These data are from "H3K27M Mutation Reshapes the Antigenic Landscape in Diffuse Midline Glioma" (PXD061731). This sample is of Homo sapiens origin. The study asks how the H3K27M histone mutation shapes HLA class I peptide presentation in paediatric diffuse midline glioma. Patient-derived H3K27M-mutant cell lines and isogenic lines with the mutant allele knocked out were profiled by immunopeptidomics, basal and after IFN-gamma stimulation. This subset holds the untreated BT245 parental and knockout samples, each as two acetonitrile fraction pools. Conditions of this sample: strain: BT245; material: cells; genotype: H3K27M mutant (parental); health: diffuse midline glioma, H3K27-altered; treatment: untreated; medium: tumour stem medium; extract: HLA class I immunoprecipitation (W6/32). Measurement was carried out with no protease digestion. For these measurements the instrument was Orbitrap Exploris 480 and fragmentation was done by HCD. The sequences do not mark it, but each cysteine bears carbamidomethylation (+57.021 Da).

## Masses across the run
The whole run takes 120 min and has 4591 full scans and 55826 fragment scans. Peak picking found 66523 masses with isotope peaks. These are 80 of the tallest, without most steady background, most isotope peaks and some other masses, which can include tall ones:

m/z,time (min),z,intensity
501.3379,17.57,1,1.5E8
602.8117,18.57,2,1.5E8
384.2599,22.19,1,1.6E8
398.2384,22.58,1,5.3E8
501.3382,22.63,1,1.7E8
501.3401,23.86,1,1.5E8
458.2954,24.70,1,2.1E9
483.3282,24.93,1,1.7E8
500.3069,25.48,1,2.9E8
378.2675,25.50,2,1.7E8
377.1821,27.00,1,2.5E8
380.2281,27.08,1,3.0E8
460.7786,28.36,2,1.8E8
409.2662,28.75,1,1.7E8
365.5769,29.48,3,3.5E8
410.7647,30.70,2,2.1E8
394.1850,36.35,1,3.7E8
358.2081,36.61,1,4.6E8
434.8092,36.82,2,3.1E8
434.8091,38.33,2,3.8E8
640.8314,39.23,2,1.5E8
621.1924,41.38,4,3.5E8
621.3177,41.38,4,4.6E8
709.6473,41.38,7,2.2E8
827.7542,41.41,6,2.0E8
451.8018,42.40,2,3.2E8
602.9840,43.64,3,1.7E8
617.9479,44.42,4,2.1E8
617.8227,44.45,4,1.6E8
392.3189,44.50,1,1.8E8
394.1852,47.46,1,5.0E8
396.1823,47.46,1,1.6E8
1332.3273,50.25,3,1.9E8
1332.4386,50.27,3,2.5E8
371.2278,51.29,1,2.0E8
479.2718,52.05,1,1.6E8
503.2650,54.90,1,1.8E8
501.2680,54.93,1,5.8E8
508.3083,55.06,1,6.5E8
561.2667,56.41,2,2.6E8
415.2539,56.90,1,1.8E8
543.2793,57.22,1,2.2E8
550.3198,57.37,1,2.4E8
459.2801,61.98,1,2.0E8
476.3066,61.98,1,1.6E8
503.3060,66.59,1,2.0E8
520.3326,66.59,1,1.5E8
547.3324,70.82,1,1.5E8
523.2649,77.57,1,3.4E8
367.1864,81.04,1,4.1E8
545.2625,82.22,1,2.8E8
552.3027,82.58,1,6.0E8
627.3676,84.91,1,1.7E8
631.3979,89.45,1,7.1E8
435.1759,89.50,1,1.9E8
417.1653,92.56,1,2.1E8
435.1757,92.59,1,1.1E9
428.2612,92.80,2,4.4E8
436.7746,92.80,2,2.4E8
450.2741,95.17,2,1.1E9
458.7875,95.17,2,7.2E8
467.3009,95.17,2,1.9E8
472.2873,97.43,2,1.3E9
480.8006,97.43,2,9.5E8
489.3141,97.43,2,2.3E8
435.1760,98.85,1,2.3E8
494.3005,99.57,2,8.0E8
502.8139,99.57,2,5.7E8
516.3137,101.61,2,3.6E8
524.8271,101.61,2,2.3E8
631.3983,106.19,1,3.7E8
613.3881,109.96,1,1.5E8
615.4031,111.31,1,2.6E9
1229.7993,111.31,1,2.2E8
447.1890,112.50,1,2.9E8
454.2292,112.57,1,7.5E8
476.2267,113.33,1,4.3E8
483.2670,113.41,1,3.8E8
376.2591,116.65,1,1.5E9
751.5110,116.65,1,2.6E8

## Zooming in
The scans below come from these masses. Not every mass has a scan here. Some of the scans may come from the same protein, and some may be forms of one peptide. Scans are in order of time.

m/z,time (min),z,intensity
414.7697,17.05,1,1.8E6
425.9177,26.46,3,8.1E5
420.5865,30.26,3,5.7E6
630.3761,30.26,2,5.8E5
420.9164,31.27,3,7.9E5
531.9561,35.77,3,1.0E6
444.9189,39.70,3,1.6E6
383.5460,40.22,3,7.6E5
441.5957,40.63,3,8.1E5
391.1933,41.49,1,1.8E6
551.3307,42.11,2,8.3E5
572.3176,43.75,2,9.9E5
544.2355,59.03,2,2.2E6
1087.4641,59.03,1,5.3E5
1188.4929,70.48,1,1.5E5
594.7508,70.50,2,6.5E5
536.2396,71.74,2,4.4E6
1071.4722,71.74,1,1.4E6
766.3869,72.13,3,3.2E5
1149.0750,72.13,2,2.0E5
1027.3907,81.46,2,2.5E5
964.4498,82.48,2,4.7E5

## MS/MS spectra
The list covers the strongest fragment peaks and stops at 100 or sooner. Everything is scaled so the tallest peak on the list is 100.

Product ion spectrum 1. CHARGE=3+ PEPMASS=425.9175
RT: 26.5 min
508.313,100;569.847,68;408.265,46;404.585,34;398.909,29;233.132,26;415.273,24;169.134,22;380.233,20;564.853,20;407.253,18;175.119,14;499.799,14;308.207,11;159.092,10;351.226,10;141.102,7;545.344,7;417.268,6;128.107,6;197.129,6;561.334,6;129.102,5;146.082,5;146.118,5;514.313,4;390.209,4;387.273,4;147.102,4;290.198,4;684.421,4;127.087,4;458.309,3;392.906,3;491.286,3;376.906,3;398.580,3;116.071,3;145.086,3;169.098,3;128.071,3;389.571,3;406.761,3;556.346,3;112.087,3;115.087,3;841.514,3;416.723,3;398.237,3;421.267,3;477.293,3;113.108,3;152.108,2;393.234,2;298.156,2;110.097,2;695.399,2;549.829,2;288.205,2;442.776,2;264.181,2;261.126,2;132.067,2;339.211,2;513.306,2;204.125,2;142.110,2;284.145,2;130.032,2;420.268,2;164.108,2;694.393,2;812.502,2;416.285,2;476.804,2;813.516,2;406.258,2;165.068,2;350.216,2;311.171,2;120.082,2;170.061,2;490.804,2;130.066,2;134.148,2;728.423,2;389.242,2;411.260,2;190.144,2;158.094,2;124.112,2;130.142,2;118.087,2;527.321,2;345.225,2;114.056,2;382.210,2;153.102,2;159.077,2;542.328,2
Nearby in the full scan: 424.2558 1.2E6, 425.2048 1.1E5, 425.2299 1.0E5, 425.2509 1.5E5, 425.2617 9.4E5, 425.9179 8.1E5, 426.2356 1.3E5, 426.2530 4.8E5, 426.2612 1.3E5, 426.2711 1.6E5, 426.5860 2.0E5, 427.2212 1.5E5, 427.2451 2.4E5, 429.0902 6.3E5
What each peak is:
| m/z | ion |
|---|---|
| 112.087 | immonium R-17 |
| 158.094 | y1-17 |
| 159.092 | immonium W |
| 175.119 | y1 |
| 197.129 | b2-64 |
| 233.132 | a2 |
| 261.126 | b2 |
| 288.205 | y2 |
| 339.211 | y8(3+) |
| 351.226 | y6(2+) |
| 376.906 | y9(3+) |
| 387.273 | y3 |
| 404.585 | precursor-64(3+) |
| 406.761 | y7-17(2+) |
| 415.273 | y7(2+) |
| 458.309 | y4 |
| 499.799 | y8-17(2+) |
| 508.313 | y8(2+) |
| 545.344 | y5 |
| 556.346 | y9-17(2+) |
| 564.853 | y9(2+) |
| 684.421 | y6-17 |
| 812.502 | y7-17 |
Interpretation: M[+15.9949]IWKRSAVLR, probability 99%
Source protein: Cell adhesion molecule 2 (CADM2, Q8N3J6)

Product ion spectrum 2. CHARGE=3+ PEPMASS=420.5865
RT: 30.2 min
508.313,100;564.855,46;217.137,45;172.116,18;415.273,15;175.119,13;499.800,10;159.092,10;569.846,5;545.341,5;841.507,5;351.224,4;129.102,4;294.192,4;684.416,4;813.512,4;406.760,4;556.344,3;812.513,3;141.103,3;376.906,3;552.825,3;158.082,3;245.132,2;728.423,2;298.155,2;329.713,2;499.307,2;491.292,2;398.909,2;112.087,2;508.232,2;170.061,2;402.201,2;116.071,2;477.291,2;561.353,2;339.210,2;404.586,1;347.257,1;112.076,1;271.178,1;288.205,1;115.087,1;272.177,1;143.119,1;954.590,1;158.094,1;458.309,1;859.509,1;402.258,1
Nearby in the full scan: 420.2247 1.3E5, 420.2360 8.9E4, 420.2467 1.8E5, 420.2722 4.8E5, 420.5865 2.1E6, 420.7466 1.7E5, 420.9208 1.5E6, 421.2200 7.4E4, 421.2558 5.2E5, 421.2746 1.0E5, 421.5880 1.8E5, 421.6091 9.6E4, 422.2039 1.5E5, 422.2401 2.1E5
Relative to scan 1, the neutral mass is about 15.99 Da lighter. The peaks in common include that scan's y4, y5, y6(2+), y7(2+), y8(2+), y8(3+), y9(2+) and y9(3+). Shifted by that mass: that scan's b2 to 245.132.
What each peak is:
| m/z | ion |
|---|---|
| 112.087 | immonium R-17 |
| 158.094 | y1-17 |
| 159.092 | immonium W |
| 175.119 | y1 |
| 217.137 | a2 |
| 245.132 | b2 |
| 271.178 | y2-17 |
| 288.205 | y2 |
| 339.210 | y8(3+) |
| 351.224 | y6(2+) |
| 376.906 | y9(3+) |
| 406.760 | y7-17(2+) |
| 415.273 | y7(2+) |
| 458.309 | y4 |
| 499.307 | y8-18(2+) |
| 499.800 | y8-17(2+) |
| 508.313 | y8(2+) |
| 545.341 | y5 |
| 556.344 | y9-17(2+) |
| 564.855 | y9(2+) |
| 684.416 | y6-17 |
| 812.513 | y7-17 |
Interpretation: MIWKRSAVLR, probability 99%
Source protein: Cell adhesion molecule 2 (CADM2, Q8N3J6)

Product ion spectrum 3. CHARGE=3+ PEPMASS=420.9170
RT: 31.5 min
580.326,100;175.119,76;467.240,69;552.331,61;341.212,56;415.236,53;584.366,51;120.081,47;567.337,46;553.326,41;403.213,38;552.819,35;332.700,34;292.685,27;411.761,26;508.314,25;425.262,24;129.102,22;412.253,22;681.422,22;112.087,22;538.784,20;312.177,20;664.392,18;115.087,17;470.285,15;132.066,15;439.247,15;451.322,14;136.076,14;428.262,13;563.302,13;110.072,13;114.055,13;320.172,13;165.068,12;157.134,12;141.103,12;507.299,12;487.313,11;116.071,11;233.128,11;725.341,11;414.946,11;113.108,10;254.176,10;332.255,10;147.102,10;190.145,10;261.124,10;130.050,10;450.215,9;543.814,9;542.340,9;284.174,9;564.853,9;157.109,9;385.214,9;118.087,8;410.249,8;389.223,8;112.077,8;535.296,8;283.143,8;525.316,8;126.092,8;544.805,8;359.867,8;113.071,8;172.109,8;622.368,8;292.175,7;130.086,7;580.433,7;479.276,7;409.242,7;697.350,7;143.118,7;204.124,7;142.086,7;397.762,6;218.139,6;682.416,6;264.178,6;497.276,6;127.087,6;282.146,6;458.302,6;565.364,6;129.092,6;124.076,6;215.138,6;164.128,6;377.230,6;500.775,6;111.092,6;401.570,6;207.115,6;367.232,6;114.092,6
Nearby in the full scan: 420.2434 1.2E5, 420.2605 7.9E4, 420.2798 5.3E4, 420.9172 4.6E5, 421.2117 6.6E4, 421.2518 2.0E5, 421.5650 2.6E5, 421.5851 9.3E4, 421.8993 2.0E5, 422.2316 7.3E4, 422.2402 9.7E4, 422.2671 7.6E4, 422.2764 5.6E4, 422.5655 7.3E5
What each peak is:
| m/z | ion |
|---|---|
| 112.087 | immonium R-17 |
| 120.081 | immonium F |
| 136.076 | immonium Y |
| 157.109 | y1-18 |
| 175.119 | y1 |
| 284.174 | y5-17(2+) |
| 292.175 | a2 |
| 292.685 | y5(2+) |
| 320.172 | b2 |
| 332.700 | y6-17(2+) |
| 341.212 | y6(2+) |
| 410.249 | internal-PGVR |
| 415.236 | precursor-17(3+) |
| 439.247 | a3 |
| 450.215 | b3-17 |
| 467.240 | b3 |
| 470.285 | y4-17 |
| 487.313 | y4 |
| 535.296 | b9-17(2+) |
| 543.814 | b9(2+) |
| 552.331 | a4 |
| 552.819 | y9(2+) |
| 553.326 | y9(2+)+i |
| 563.302 | b4-17 |
| 567.337 | y5-17 |
| 580.326 | b4 |
| 584.366 | y5 |
| 664.392 | y6-17 |
| 681.422 | y6 |
Interpretation: RYFLPPGVRR, probability 99%
Source protein: Acyl-coenzyme A thioesterase 1 (ACOT1, Q86TX2) (or a close relative)

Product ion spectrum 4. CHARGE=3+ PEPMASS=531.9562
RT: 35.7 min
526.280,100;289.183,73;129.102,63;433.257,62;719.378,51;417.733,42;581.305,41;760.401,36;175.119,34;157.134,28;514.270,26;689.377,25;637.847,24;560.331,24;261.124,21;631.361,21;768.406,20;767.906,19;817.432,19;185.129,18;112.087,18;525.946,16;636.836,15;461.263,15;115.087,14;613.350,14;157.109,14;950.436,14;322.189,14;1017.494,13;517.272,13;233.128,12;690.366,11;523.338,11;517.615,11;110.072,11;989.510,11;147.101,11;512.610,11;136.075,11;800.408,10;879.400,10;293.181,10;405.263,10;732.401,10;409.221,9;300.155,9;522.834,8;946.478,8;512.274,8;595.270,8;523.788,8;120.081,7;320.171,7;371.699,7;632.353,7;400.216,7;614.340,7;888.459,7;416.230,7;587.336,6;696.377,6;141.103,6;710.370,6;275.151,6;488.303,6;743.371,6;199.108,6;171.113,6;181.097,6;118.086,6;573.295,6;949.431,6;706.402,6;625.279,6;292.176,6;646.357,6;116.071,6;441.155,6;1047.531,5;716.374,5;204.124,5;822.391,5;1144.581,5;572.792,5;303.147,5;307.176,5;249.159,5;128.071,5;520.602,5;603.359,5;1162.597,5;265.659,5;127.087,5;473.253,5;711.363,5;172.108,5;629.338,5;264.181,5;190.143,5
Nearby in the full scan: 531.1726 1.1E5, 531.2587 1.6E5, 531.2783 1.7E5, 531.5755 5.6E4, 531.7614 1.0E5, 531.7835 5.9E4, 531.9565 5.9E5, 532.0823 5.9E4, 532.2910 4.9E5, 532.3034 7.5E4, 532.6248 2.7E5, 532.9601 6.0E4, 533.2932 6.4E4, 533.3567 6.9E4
What each peak is:
| m/z | ion |
|---|---|
| 112.087 | immonium R-17 |
| 120.081 | immonium F |
| 136.075 | immonium Y |
| 157.109 | y1-18 |
| 171.113 | internal-PT-28 |
| 175.119 | y1 |
| 181.097 | internal-PT-18 |
| 199.108 | internal-PT |
| 265.659 | b4(2+) |
| 289.183 | y4(2+) |
| 292.176 | a2 |
| 303.147 | b2-17 |
| 307.176 | b5-18(2+) |
| 320.171 | b2 |
| 322.189 | y2 |
| 371.699 | b6-18(2+) |
| 405.263 | a3 |
| 409.221 | y6-17(2+) |
| 416.230 | b3-17 |
| 417.733 | y6(2+) |
| 433.257 | b3 |
| 461.263 | y3-17 |
| 473.253 | y7-18(2+) |
| 525.946 | precursor-18(3+) |
| 526.280 | precursor-17(3+) |
| 560.331 | y4-17 |
| 572.792 | y9-17(2+) |
| 573.295 | y9-17(2+)+i |
| 581.305 | y9(2+) |
| 603.359 | a5 |
| 613.350 | b5-18 |
| 629.338 | y10-17(2+) |
| 631.361 | b5 |
| 636.836 | b10(2+) |
| 637.847 | y10(2+) |
| 689.377 | y5-17 |
| 706.402 | y5 |
| 710.370 | b11(2+) |
| 719.378 | y11(2+) |
| 732.401 | a6 |
| 743.371 | b6-17 |
| 760.401 | b6 |
| 817.432 | y6-17 |
| 888.459 | b7 |
| 946.478 | y7-17 |
| 989.510 | a8 |
| 1017.494 | b8 |
| 1047.531 | y8-17 |
| 1144.581 | y9-17 |
Interpretation: RYLPTEQEVRFR, probability 99%
Source protein: FAD-dependent oxidoreductase domain-containing protein 2 (FOXRED2, Q8IWF2)

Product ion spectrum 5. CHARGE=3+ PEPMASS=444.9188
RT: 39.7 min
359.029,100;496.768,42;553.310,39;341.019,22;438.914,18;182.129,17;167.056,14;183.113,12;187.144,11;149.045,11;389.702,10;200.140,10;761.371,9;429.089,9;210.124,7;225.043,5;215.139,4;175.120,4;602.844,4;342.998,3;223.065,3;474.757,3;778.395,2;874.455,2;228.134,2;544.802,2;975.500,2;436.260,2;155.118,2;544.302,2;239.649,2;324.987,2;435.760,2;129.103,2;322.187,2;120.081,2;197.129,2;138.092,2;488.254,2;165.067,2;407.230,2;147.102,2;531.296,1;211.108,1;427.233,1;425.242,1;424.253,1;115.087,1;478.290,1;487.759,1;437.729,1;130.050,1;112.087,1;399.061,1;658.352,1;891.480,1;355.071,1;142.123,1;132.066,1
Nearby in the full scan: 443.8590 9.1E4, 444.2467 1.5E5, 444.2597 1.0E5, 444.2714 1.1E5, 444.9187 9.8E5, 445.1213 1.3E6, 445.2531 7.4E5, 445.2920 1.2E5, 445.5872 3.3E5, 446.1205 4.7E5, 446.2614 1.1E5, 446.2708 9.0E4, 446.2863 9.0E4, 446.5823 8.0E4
What each peak is:
| m/z | ion |
|---|---|
| 112.087 | immonium R-17 |
| 120.081 | immonium F |
| 175.120 | y1 |
| 187.144 | internal-IT-28 |
| 197.129 | internal-IT-18 |
| 200.140 | a2 |
| 210.124 | b2-18 |
| 211.108 | b2-17 |
| 215.139 | internal-IT |
| 228.134 | b2 |
| 239.649 | y3(2+) |
| 322.187 | y2 |
| 389.702 | y6(2+) |
| 424.253 | b4-18 |
| 425.242 | b4-17 |
| 437.729 | y7-17(2+) |
| 438.914 | precursor-18(3+) |
| 478.290 | y3 |
| 487.759 | y8-18(2+) |
| 488.254 | y8-17(2+) |
| 496.768 | y8(2+) |
| 544.302 | y9-18(2+) |
| 544.802 | y9-17(2+) |
| 553.310 | y9(2+) |
| 602.844 | y10(2+) |
| 761.371 | y6-17 |
| 778.395 | y6 |
| 874.455 | y7-17 |
| 891.480 | y7 |
| 975.500 | y8-17 |
Interpretation: QVITIGNERFR, probability 99%
Source protein: Actin, cytoplasmic 2 (ACTG1, P63261) (or a close relative)

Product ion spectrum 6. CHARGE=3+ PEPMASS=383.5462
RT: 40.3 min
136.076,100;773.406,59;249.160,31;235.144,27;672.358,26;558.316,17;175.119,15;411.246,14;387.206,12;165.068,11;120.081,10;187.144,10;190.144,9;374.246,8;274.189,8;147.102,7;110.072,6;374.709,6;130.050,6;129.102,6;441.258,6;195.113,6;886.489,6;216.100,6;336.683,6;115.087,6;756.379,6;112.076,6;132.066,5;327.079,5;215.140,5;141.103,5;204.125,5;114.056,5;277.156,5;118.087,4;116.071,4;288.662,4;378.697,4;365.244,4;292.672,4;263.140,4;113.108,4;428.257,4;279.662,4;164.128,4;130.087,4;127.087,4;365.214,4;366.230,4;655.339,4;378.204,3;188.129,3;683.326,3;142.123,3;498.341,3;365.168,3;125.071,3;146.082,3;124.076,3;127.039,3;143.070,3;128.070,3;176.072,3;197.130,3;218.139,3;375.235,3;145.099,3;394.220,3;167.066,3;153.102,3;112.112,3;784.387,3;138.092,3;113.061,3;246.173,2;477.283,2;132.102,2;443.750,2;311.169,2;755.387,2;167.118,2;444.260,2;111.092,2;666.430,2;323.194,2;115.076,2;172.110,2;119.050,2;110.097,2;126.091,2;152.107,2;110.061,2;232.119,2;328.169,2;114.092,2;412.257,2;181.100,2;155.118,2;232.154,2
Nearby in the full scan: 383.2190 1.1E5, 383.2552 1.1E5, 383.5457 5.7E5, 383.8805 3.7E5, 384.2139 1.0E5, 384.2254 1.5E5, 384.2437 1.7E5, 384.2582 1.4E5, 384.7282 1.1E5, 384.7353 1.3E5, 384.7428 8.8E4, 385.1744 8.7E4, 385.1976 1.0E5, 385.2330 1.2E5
What each peak is:
| m/z | ion |
|---|---|
| 110.072 | immonium H |
| 120.081 | immonium F |
| 136.076 | immonium Y |
| 175.119 | y1 |
| 187.144 | internal-IT-28 |
| 197.130 | internal-IT-18 |
| 215.140 | internal-IT |
| 216.100 | internal-TN |
| 235.144 | a2 |
| 249.160 | internal-YI-28 |
| 263.140 | b2 |
| 274.189 | y2 |
| 277.156 | internal-YI |
| 279.662 | y4(2+) |
| 328.169 | y5-17(2+) |
| 336.683 | y5(2+) |
| 378.204 | y6-18(2+) |
| 378.697 | y6-17(2+) |
| 387.206 | y6(2+) |
| 394.220 | y3-17 |
| 411.246 | y3 |
| 443.750 | y7(2+) |
| 558.316 | y4 |
| 655.339 | y5-17 |
| 672.358 | y5 |
| 756.379 | y6-17 |
| 773.406 | y6 |
| 886.489 | y7 |
Interpretation: VYITNFHVR, probability 99%
Source protein: DNA-directed RNA polymerase II subunit RPB2 (POLR2B, P30876)

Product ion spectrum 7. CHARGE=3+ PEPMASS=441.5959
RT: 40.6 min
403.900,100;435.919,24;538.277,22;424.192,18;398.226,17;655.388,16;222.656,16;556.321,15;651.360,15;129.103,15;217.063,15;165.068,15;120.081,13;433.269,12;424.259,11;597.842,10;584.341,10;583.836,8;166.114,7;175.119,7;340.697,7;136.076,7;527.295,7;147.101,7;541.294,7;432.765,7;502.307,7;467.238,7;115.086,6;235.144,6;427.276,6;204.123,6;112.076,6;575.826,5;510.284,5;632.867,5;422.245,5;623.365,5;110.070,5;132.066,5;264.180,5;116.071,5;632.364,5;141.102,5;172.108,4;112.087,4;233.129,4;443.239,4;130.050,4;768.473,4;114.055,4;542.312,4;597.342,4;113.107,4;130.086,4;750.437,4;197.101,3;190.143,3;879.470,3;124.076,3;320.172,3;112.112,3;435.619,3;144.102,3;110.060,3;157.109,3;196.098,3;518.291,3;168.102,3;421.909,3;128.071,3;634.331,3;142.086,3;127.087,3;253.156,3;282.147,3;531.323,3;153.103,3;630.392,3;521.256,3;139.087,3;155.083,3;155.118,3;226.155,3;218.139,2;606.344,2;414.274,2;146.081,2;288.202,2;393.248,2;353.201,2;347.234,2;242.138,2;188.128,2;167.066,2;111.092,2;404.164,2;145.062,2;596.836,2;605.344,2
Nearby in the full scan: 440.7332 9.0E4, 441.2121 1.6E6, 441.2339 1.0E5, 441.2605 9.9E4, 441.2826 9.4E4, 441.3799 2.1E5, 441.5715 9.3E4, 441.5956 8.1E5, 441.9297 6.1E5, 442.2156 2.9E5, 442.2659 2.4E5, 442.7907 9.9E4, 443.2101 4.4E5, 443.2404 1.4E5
What each peak is:
| m/z | ion |
|---|---|
| 112.087 | immonium R-17 |
| 120.081 | immonium F |
| 136.076 | immonium Y |
| 222.656 | y3(2+) |
| 288.202 | y2 |
| 320.172 | b2 |
| 393.248 | y6(2+) |
| 427.276 | y3-17 |
| 435.919 | precursor-17(3+) |
| 467.238 | b3 |
| 502.307 | y8(2+) |
| 510.284 | a4 |
| 518.291 | b8(2+) |
| 521.256 | b4-17 |
| 538.277 | b4 |
| 556.321 | y4-17 |
| 583.836 | y9(2+) |
| 584.341 | y9(2+)+i |
| 623.365 | a5 |
| 634.331 | b5-17 |
| 651.360 | b5 |
| 655.388 | y5-17 |
| 750.437 | b6 |
| 768.473 | y6-17 |
| 879.470 | b7 |
Interpretation: RYFALVERRL, probability 99%
Source protein: Vacuolar protein sorting-associated protein 51 homolog (VPS51, Q9UID3)

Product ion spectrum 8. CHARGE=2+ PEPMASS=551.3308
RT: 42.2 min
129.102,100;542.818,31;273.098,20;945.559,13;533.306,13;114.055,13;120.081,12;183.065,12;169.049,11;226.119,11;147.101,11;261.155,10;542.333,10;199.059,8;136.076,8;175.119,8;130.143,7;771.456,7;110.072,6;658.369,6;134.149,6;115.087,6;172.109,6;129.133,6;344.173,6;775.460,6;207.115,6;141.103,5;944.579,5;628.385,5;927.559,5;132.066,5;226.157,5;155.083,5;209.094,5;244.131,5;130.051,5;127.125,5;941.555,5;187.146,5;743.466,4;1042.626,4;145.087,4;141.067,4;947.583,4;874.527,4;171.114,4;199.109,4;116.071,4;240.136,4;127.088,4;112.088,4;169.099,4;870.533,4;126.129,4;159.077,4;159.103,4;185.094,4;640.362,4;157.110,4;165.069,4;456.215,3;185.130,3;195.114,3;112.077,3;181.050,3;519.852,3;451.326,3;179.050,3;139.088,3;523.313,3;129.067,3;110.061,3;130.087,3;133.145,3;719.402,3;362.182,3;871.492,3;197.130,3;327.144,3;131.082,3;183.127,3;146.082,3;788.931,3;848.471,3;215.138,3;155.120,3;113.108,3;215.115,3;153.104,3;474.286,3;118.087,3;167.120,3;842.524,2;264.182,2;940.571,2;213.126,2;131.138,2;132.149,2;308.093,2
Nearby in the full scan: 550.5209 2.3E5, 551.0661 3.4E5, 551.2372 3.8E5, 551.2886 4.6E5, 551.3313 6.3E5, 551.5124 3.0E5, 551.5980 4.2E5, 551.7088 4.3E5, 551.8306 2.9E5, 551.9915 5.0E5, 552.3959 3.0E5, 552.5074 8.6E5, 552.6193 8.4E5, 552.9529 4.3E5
What each peak is:
| m/z | ion |
|---|---|
| 112.088 | immonium R-17 |
| 120.081 | immonium F |
| 157.110 | y1-18 |
| 175.119 | y1 |
| 215.115 | y2-17 |
| 474.286 | b4 |
| 542.333 | precursor-18(2+) |
| 542.818 | precursor-17(2+) |
| 628.385 | y6 |
| 640.362 | b6-18 |
| 658.369 | b6 |
| 743.466 | a7 |
| 771.456 | b7 |
| 775.460 | y7 |
| 870.533 | b8 |
| 874.527 | y8 |
| 927.559 | b9 |
| 945.559 | y9 |
Interpretation: RAVFPSIVGR, probability 99%
Source protein: Actin, cytoplasmic 2 (ACTG1, P63261) (or a close relative)

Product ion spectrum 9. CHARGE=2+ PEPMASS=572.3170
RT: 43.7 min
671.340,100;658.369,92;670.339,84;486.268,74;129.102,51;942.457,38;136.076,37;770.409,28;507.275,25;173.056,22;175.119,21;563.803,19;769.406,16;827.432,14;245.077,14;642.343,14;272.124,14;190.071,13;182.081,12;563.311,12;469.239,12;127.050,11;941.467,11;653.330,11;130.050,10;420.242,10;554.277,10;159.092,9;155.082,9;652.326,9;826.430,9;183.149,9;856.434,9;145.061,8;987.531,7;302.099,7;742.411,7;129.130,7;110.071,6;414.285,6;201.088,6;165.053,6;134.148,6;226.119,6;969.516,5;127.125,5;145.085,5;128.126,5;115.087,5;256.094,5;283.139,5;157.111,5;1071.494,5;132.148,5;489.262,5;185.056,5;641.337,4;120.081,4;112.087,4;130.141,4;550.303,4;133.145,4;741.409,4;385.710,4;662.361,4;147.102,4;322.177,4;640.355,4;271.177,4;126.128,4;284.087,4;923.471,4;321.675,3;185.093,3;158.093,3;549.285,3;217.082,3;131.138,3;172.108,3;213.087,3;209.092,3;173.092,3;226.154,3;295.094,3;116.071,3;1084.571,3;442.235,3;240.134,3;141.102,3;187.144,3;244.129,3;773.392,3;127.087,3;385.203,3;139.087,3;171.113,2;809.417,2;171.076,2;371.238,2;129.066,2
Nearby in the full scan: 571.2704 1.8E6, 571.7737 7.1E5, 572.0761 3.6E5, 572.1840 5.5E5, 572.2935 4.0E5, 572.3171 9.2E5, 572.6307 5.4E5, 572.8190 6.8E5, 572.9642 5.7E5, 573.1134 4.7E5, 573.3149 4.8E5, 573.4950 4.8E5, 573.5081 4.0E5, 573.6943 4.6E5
What each peak is:
| m/z | ion |
|---|---|
| 112.087 | immonium R-17 |
| 158.093 | y1-17 |
| 159.092 | immonium W |
| 175.119 | y1 |
| 271.177 | y2-17 |
| 371.238 | b3 |
| 469.239 | b4-17 |
| 486.268 | b4 |
| 563.311 | precursor-18(2+) |
| 563.803 | precursor-17(2+) |
| 640.355 | y5-18 |
| 641.337 | y5-17 |
| 653.330 | b6-17 |
| 658.369 | y5 |
| 773.392 | y6 |
| 856.434 | b7 |
| 969.516 | b8 |
| 987.531 | y8 |
Interpretation: RTLDPSWLR, probability 99%
Source protein: Mitochondrial potassium channel ATP-binding subunit (ABCB8, Q9NUT2)

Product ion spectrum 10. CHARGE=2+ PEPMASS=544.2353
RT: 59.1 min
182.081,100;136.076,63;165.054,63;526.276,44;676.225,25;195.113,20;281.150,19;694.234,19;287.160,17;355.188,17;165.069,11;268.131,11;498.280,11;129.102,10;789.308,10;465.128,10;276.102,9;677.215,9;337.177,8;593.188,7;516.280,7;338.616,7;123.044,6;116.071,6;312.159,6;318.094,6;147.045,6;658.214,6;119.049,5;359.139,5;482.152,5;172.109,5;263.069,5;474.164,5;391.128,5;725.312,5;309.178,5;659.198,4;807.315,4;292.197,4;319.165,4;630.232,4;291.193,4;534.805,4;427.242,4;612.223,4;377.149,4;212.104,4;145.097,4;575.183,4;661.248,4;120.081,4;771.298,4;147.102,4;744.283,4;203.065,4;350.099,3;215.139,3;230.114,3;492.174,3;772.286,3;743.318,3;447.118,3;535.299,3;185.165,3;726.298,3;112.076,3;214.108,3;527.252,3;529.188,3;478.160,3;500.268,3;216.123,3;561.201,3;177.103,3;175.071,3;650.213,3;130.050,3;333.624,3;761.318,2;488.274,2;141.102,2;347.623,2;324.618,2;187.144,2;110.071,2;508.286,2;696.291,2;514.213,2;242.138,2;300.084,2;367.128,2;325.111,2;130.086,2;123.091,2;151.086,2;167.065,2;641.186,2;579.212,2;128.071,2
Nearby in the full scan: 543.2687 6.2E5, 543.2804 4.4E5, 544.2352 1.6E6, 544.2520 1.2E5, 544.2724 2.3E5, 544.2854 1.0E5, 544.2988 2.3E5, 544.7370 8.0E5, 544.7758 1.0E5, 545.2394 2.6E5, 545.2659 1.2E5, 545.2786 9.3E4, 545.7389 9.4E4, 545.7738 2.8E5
What each peak is:
| m/z | ion |
|---|---|
| 136.076 | immonium Y |
| 175.071 | a2 |
| 182.081 | y1 |
| 203.065 | b2 |
| 281.150 | y2 |
| 300.084 | b3-18 |
| 318.094 | b3 |
| 350.099 | internal-SDM[+15.9949] |
| 359.139 | internal-M[+15.9949]QT-18 |
| 377.149 | internal-M[+15.9949]QT |
| 391.128 | internal-DM[+15.9949]Q |
| 447.118 | b4-18 |
| 465.128 | b4 |
| 478.160 | internal-SDM[+15.9949]Q |
| 492.174 | internal-DM[+15.9949]QT |
| 529.188 | b5-64 |
| 593.188 | b5 |
| 630.232 | b6-64 |
| 676.225 | b6-18 |
| 694.234 | b6 |
| 743.318 | b7-64 |
| 789.308 | b7-18 |
| 807.315 | b7 |
Interpretation: DSDM[+15.9949]QTLVY, probability 99%
Source protein: Vacuolar protein sorting-associated protein 51 homolog (VPS51, Q9UID3)

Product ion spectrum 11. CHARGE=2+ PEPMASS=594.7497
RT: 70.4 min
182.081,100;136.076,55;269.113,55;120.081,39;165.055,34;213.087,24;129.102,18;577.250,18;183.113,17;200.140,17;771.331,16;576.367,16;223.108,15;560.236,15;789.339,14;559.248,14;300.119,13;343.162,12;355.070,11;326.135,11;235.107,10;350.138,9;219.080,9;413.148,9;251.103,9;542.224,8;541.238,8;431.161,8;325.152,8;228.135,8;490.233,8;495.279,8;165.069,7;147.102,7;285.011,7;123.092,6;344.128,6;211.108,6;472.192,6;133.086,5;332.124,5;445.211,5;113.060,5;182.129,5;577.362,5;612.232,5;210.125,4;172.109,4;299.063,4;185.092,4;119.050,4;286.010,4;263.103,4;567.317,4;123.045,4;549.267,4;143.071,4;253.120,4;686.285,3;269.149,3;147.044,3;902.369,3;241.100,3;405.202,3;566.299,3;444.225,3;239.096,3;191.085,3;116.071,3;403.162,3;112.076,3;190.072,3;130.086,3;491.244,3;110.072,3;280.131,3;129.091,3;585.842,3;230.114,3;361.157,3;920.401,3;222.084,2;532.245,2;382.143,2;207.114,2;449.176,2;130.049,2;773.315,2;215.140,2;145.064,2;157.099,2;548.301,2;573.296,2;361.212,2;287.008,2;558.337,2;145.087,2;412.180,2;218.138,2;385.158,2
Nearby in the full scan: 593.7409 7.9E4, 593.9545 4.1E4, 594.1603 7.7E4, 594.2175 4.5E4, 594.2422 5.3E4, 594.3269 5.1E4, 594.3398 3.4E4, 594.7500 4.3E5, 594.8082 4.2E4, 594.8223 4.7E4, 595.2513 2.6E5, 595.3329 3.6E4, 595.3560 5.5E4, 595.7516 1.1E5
What each peak is:
| m/z | ion |
|---|---|
| 120.081 | immonium F |
| 136.076 | immonium Y |
| 157.099 | internal-SP-28 |
| 182.081 | y1 |
| 185.092 | internal-SP |
| 191.085 | internal-MS-28 |
| 200.140 | a2 |
| 207.114 | internal-FS-28 |
| 210.125 | b2-18 |
| 211.108 | b2-17 |
| 213.087 | internal-PD |
| 219.080 | internal-MS |
| 228.135 | b2 |
| 235.107 | internal-FS |
| 251.103 | y2-18 |
| 263.103 | internal-DF |
| 269.113 | y2 |
| 300.119 | internal-SPD |
| 325.152 | b3-18 |
| 326.135 | b3-17 |
| 343.162 | b3 |
| 344.128 | internal-PDM |
| 382.143 | y3-18 |
| 431.161 | internal-SPDM |
| 490.233 | b4 |
| 559.248 | b5-18 |
| 560.236 | b5-17 |
| 612.232 | y5 |
| 771.331 | b7-18 |
| 789.339 | b7 |
| 902.369 | b8-18 |
Interpretation: QVDFSPDMSY, probability 99%
Source protein: Pre-mRNA-processing factor 17 (CDC40, O60508)

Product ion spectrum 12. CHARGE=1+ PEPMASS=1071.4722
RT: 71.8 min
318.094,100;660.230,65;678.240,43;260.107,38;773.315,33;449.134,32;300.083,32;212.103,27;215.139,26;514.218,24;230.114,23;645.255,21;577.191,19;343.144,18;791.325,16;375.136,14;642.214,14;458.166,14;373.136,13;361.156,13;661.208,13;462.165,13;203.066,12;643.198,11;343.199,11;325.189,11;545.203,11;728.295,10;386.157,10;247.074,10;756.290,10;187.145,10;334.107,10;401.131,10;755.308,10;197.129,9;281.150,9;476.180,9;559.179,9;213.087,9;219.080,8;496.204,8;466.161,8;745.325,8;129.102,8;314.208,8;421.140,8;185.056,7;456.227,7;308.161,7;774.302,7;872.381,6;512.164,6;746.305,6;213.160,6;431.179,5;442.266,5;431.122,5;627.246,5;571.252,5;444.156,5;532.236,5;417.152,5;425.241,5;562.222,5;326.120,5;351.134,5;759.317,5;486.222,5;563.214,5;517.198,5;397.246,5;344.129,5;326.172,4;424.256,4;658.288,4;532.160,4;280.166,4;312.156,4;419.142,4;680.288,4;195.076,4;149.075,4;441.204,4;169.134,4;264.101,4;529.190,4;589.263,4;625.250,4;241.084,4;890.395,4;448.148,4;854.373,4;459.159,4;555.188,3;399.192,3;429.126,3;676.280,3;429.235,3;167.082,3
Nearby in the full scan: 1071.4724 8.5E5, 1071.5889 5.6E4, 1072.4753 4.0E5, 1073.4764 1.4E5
Relative to scan 10, the neutral mass is about 15.99 Da lighter. Shared peaks include scan 10's b2, b3 and y2. Shifted by that mass: scan 10's b4 to 449.134, b5 to 577.191, b6 to 678.240, b7 to 791.325.
What each peak is:
| m/z | ion |
|---|---|
| 203.066 | b2 |
| 281.150 | y2 |
| 314.208 | internal-TLV |
| 318.094 | b3 |
| 325.189 | internal-QTL-18 |
| 334.107 | internal-SDM |
| 343.144 | internal-MQT-18 |
| 343.199 | internal-QTL |
| 361.156 | internal-MQT |
| 375.136 | internal-DMQ |
| 421.140 | a4 |
| 431.122 | b4-18 |
| 442.266 | internal-QTLV |
| 449.134 | b4 |
| 462.165 | internal-SDMQ |
| 476.180 | internal-DMQT |
| 559.179 | b5-18 |
| 577.191 | b5 |
| 660.230 | b6-18 |
| 661.208 | b6-17 |
| 678.240 | b6 |
| 773.315 | b7-18 |
| 774.302 | b7-17 |
| 791.325 | b7 |
| 872.381 | b8-18 |
| 890.395 | b8 |
Interpretation: DSDMQTLVY, probability 99%
Source protein: Vacuolar protein sorting-associated protein 51 homolog (VPS51, Q9UID3)

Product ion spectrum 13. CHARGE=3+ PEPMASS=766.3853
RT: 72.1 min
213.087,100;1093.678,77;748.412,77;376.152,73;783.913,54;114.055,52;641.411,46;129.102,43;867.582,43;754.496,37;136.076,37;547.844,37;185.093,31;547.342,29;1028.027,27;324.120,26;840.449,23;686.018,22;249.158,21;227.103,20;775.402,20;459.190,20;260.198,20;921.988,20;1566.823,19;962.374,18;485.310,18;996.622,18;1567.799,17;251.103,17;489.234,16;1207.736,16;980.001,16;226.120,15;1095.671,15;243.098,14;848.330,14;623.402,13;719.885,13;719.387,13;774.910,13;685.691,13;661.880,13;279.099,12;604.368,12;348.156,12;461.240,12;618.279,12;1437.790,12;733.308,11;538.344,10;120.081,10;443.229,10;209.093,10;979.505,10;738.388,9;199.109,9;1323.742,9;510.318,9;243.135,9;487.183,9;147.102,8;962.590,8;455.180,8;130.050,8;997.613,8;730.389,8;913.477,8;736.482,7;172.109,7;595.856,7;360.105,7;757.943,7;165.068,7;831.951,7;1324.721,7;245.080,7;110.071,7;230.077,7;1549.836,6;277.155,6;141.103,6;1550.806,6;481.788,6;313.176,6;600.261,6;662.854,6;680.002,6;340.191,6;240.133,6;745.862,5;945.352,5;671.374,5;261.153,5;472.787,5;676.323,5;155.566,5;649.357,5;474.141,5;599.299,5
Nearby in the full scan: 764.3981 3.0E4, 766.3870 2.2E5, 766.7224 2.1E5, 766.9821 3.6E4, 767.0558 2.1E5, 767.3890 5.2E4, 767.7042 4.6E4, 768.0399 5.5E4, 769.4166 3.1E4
What each peak is:
| m/z | ion |
|---|---|
| 114.055 | b1 |
| 136.076 | immonium Y |
| 185.093 | internal-PD-28 |
| 199.109 | internal-EP-28 |
| 209.093 | internal-EP-18 |
| 213.087 | internal-PD |
| 226.120 | internal-PQ |
| 227.103 | internal-EP |
| 230.077 | internal-DN |
| 243.098 | b2 |
| 243.135 | internal-IE |
| 245.080 | internal-ED |
| 251.103 | internal-DY-28 |
| 260.198 | y2 |
| 277.155 | internal-YI |
| 279.099 | internal-DY |
| 360.105 | internal-EDD |
| 376.152 | internal-PDY |
| 455.180 | b4 |
| 485.310 | y4 |
| 489.234 | internal-PDYI |
| 510.318 | internal-RPQK |
| 538.344 | y9-18(2+) |
| 547.342 | y9(2+) |
| 547.844 | y9(2+)+i |
| 595.856 | y10-17(2+) |
| 604.368 | y10(2+) |
| 618.279 | internal-PDYIE |
| 641.411 | y5 |
| 661.880 | y11(2+) |
| 685.691 | y17(3+) |
| 719.387 | y12(2+) |
| 719.885 | y12(2+)+i |
| 733.308 | internal-PDYIED |
| 754.496 | y6 |
| 774.910 | y13-18(2+) |
| 775.402 | y13-17(2+) |
| 783.913 | y13(2+) |
| 831.951 | y14-17(2+) |
| 840.449 | y14(2+) |
| 867.582 | y7 |
| 913.477 | y15-17(2+) |
| 921.988 | y15(2+) |
| 979.505 | y16(2+) |
| 980.001 | y16(2+)+i |
| 996.622 | y8 |
| 1028.027 | y17(2+) |
| 1093.678 | y9 |
| 1207.736 | y10 |
| 1437.790 | y12 |
| 1566.823 | y13 |
Interpretation: [+42.0106]-AEPDYIEDDNPELIRPQKL, probability 99%
Source protein: Protein FAM107B (FAM107B, Q9H098)

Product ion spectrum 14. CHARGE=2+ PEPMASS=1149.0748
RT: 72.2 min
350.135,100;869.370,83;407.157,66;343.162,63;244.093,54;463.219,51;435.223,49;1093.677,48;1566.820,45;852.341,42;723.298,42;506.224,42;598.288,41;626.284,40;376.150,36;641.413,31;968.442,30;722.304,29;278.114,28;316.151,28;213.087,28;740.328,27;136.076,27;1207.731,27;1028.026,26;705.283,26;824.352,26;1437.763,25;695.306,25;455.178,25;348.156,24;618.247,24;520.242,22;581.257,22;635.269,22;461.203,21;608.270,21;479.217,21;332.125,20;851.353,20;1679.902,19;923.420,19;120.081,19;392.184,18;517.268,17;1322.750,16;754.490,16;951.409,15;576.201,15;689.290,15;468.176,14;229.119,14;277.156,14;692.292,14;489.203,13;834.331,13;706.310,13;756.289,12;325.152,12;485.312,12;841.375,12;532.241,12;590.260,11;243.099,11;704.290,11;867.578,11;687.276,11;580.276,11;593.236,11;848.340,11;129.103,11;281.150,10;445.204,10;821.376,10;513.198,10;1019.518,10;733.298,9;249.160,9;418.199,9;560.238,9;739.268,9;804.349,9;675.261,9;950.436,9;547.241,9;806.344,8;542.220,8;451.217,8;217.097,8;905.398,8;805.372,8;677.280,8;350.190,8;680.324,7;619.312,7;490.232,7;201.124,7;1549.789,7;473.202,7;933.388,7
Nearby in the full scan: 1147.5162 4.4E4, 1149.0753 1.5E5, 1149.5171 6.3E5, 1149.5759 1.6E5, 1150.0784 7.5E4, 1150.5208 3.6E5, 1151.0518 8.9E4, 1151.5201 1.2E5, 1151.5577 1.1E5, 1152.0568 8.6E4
Same neutral mass as scan 13, at another charge and at about the same time. Shared peaks include that scan's y5, y6, y7, y9, y10, y12, y13 and y17(2+).
What each peak is:
| m/z | ion |
|---|---|
| 136.076 | immonium Y |
| 243.099 | b2 |
| 455.178 | b4 |
| 485.312 | y4 |
| 618.247 | b5 |
| 641.413 | y5 |
| 754.490 | y6 |
| 867.578 | y7 |
| 1019.518 | y17-17(2+) |
| 1028.026 | y17(2+) |
| 1093.677 | y9 |
| 1207.731 | y10 |
| 1322.750 | y11 |
| 1437.763 | y12 |
| 1549.789 | y13-17 |
| 1566.820 | y13 |
| 1679.902 | y14 |
Interpretation: [+42.0106]-AEPDYIEDDNPELIRPQKL, probability 99%
Source protein: Protein FAM107B (FAM107B, Q9H098)

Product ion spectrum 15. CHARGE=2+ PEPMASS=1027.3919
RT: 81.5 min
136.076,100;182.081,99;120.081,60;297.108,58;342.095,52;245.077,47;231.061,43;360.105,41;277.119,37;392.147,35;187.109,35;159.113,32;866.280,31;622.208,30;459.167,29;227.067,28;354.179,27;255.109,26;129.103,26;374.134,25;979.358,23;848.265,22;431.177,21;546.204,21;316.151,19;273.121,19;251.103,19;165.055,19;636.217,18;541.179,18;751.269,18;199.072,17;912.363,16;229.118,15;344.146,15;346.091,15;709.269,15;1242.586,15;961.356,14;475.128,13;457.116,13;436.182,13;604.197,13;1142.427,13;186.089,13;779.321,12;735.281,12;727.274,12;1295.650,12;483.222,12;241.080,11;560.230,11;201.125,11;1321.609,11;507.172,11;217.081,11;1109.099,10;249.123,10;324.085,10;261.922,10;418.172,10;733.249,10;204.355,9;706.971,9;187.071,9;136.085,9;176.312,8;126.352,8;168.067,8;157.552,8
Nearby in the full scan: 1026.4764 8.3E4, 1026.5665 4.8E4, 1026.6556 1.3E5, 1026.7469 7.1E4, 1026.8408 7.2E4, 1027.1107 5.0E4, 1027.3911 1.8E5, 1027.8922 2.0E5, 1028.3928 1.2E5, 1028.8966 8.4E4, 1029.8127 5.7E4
What each peak is:
| m/z | ion |
|---|---|
| 120.081 | immonium F |
| 136.076 | immonium Y |
| 159.113 | internal-SV-28 |
| 182.081 | y1 |
| 186.089 | internal-GQ |
| 187.109 | internal-SV |
| 201.125 | internal-DL-28 |
| 217.081 | a2 |
| 227.067 | b2-18 |
| 229.118 | internal-DL |
| 231.061 | internal-DD |
| 245.077 | b2 |
| 249.123 | internal-FE-28 |
| 255.109 | internal-GQS-18 |
| 273.121 | internal-GQS |
| 277.119 | internal-FE |
| 297.108 | y2 |
| 316.151 | internal-SVE |
| 342.095 | internal-EDD-18 |
| 344.146 | internal-DDL |
| 346.091 | internal-DDD |
| 360.105 | internal-EDD |
| 374.134 | b3-18 |
| 392.147 | b3 |
| 431.177 | internal-SVED |
| 436.182 | internal-YGQS |
| 507.172 | internal-DFED |
| 541.179 | y4 |
| 636.217 | b5 |
| 709.269 | y6-18 |
| 727.274 | y6 |
| 848.265 | b7-18 |
| 866.280 | b7 |
| 912.363 | y8 |
| 961.356 | b8-18 |
| 979.358 | b8 |
| 1142.427 | b9 |
Interpretation: EDFEDDDLYGQSVEDDY, probability 99%
Source protein: HBS1-like protein (HBS1L, Q9Y450)

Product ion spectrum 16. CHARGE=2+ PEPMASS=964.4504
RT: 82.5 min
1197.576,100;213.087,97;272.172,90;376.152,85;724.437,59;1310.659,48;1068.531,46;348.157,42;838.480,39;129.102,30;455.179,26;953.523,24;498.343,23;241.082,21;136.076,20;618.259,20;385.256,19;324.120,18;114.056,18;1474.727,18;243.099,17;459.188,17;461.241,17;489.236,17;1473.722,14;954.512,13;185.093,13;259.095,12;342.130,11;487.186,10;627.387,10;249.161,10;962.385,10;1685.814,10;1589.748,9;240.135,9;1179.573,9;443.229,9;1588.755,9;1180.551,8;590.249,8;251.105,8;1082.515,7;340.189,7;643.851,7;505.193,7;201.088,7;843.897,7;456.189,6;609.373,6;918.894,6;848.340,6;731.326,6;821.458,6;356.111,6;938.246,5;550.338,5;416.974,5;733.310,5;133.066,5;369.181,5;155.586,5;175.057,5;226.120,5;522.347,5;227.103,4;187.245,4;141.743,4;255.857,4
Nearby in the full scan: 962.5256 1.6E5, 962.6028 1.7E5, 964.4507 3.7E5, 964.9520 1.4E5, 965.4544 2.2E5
Relative to scan 13, the neutral mass is about 369.25 Da lighter. Shared peaks include that scan's b1, b2 and b4. Moved by the same mass: that scan's y6 to 385.256 (y3 here), y7 to 498.343 (y4 here), y8 to 627.387 (y5 here), y9 to 724.437 (y6 here), y10 to 838.480 (y7 here).
What each peak is:
| m/z | ion |
|---|---|
| 114.056 | b1 |
| 136.076 | immonium Y |
| 185.093 | internal-PD-28 |
| 213.087 | internal-PD |
| 227.103 | internal-EP |
| 243.099 | b2 |
| 272.172 | y2 |
| 324.120 | internal-EPD-18 |
| 340.189 | internal-PEL |
| 342.130 | internal-EPD |
| 376.152 | internal-PDY |
| 385.256 | y3 |
| 455.179 | b4 |
| 489.236 | internal-PDYI |
| 498.343 | y4 |
| 505.193 | internal-EPDY |
| 609.373 | y5-18 |
| 627.387 | y5 |
| 724.437 | y6 |
| 731.326 | b6 |
| 733.310 | internal-PDYIED |
| 821.458 | y7-17 |
| 838.480 | y7 |
| 1068.531 | y9 |
| 1179.573 | y10-18 |
| 1180.551 | y10-17 |
| 1197.576 | y10 |
| 1310.659 | y11 |
| 1473.722 | y12 |
| 1474.727 | y12+i |
| 1588.755 | y13 |
| 1589.748 | y13+i |
| 1685.814 | y14 |
Interpretation: [+42.0106]-AEPDYIEDDNPELIRP, probability 99%
Source protein: Protein FAM107B (FAM107B, Q9H098)

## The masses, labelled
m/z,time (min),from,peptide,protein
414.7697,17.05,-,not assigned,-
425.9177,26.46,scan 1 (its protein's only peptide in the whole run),M[+15.9949]IWKRSAVLR,CADM2 (rests on one peptide)
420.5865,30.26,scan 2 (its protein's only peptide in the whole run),MIWKRSAVLR,CADM2 (rests on one peptide)
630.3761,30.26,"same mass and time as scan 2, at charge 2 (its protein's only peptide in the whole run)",MIWKRSAVLR,CADM2 (rests on one peptide)
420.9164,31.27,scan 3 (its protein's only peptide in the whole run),RYFLPPGVRR,ACOT1 (or a close relative) (rests on one peptide)
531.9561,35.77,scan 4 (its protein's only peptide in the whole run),RYLPTEQEVRFR,FOXRED2 (rests on one peptide)
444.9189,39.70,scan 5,QVITIGNERFR,ACTG1 (or a close relative)
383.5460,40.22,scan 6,VYITNFHVR,POLR2B
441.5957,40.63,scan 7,RYFALVERRL,VPS51
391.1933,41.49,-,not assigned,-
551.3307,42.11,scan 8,RAVFPSIVGR,ACTG1 (or a close relative)
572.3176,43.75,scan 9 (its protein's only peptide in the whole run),RTLDPSWLR,ABCB8 (rests on one peptide)
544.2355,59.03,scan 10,DSDM[+15.9949]QTLVY,VPS51
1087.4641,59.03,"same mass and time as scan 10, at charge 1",DSDM[+15.9949]QTLVY,VPS51
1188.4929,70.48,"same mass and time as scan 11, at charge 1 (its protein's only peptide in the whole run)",QVDFSPDMSY,CDC40 (rests on one peptide)
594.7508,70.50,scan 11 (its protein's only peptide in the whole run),QVDFSPDMSY,CDC40 (rests on one peptide)
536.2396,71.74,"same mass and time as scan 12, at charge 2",DSDMQTLVY,VPS51
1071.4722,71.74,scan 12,DSDMQTLVY,VPS51
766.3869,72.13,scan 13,[+42.0106]-AEPDYIEDDNPELIRPQKL,FAM107B
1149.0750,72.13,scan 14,[+42.0106]-AEPDYIEDDNPELIRPQKL,FAM107B
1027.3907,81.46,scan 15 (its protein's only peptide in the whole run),EDFEDDDLYGQSVEDDY,HBS1L (rests on one peptide)
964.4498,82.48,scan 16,[+42.0106]-AEPDYIEDDNPELIRP,FAM107B

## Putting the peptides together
- Scans 5 and 8: 2 peptides of Actin, cytoplasmic 2 (ACTG1, P63261). These scans cover residues 28-37 and 246-256 of its 375 residues. Each could also come from a close relative.
- Scans 7, 10 and 12: 2 peptides of Vacuolar protein sorting-associated protein 51 homolog (VPS51, Q9UID3). These scans cover residues 101-109 and 347-356 of its 782 residues.
- Scans 13, 14 and 16: 2 peptides of Protein FAM107B (FAM107B, Q9H098). These scans cover residues 2-20 of its 131 residues.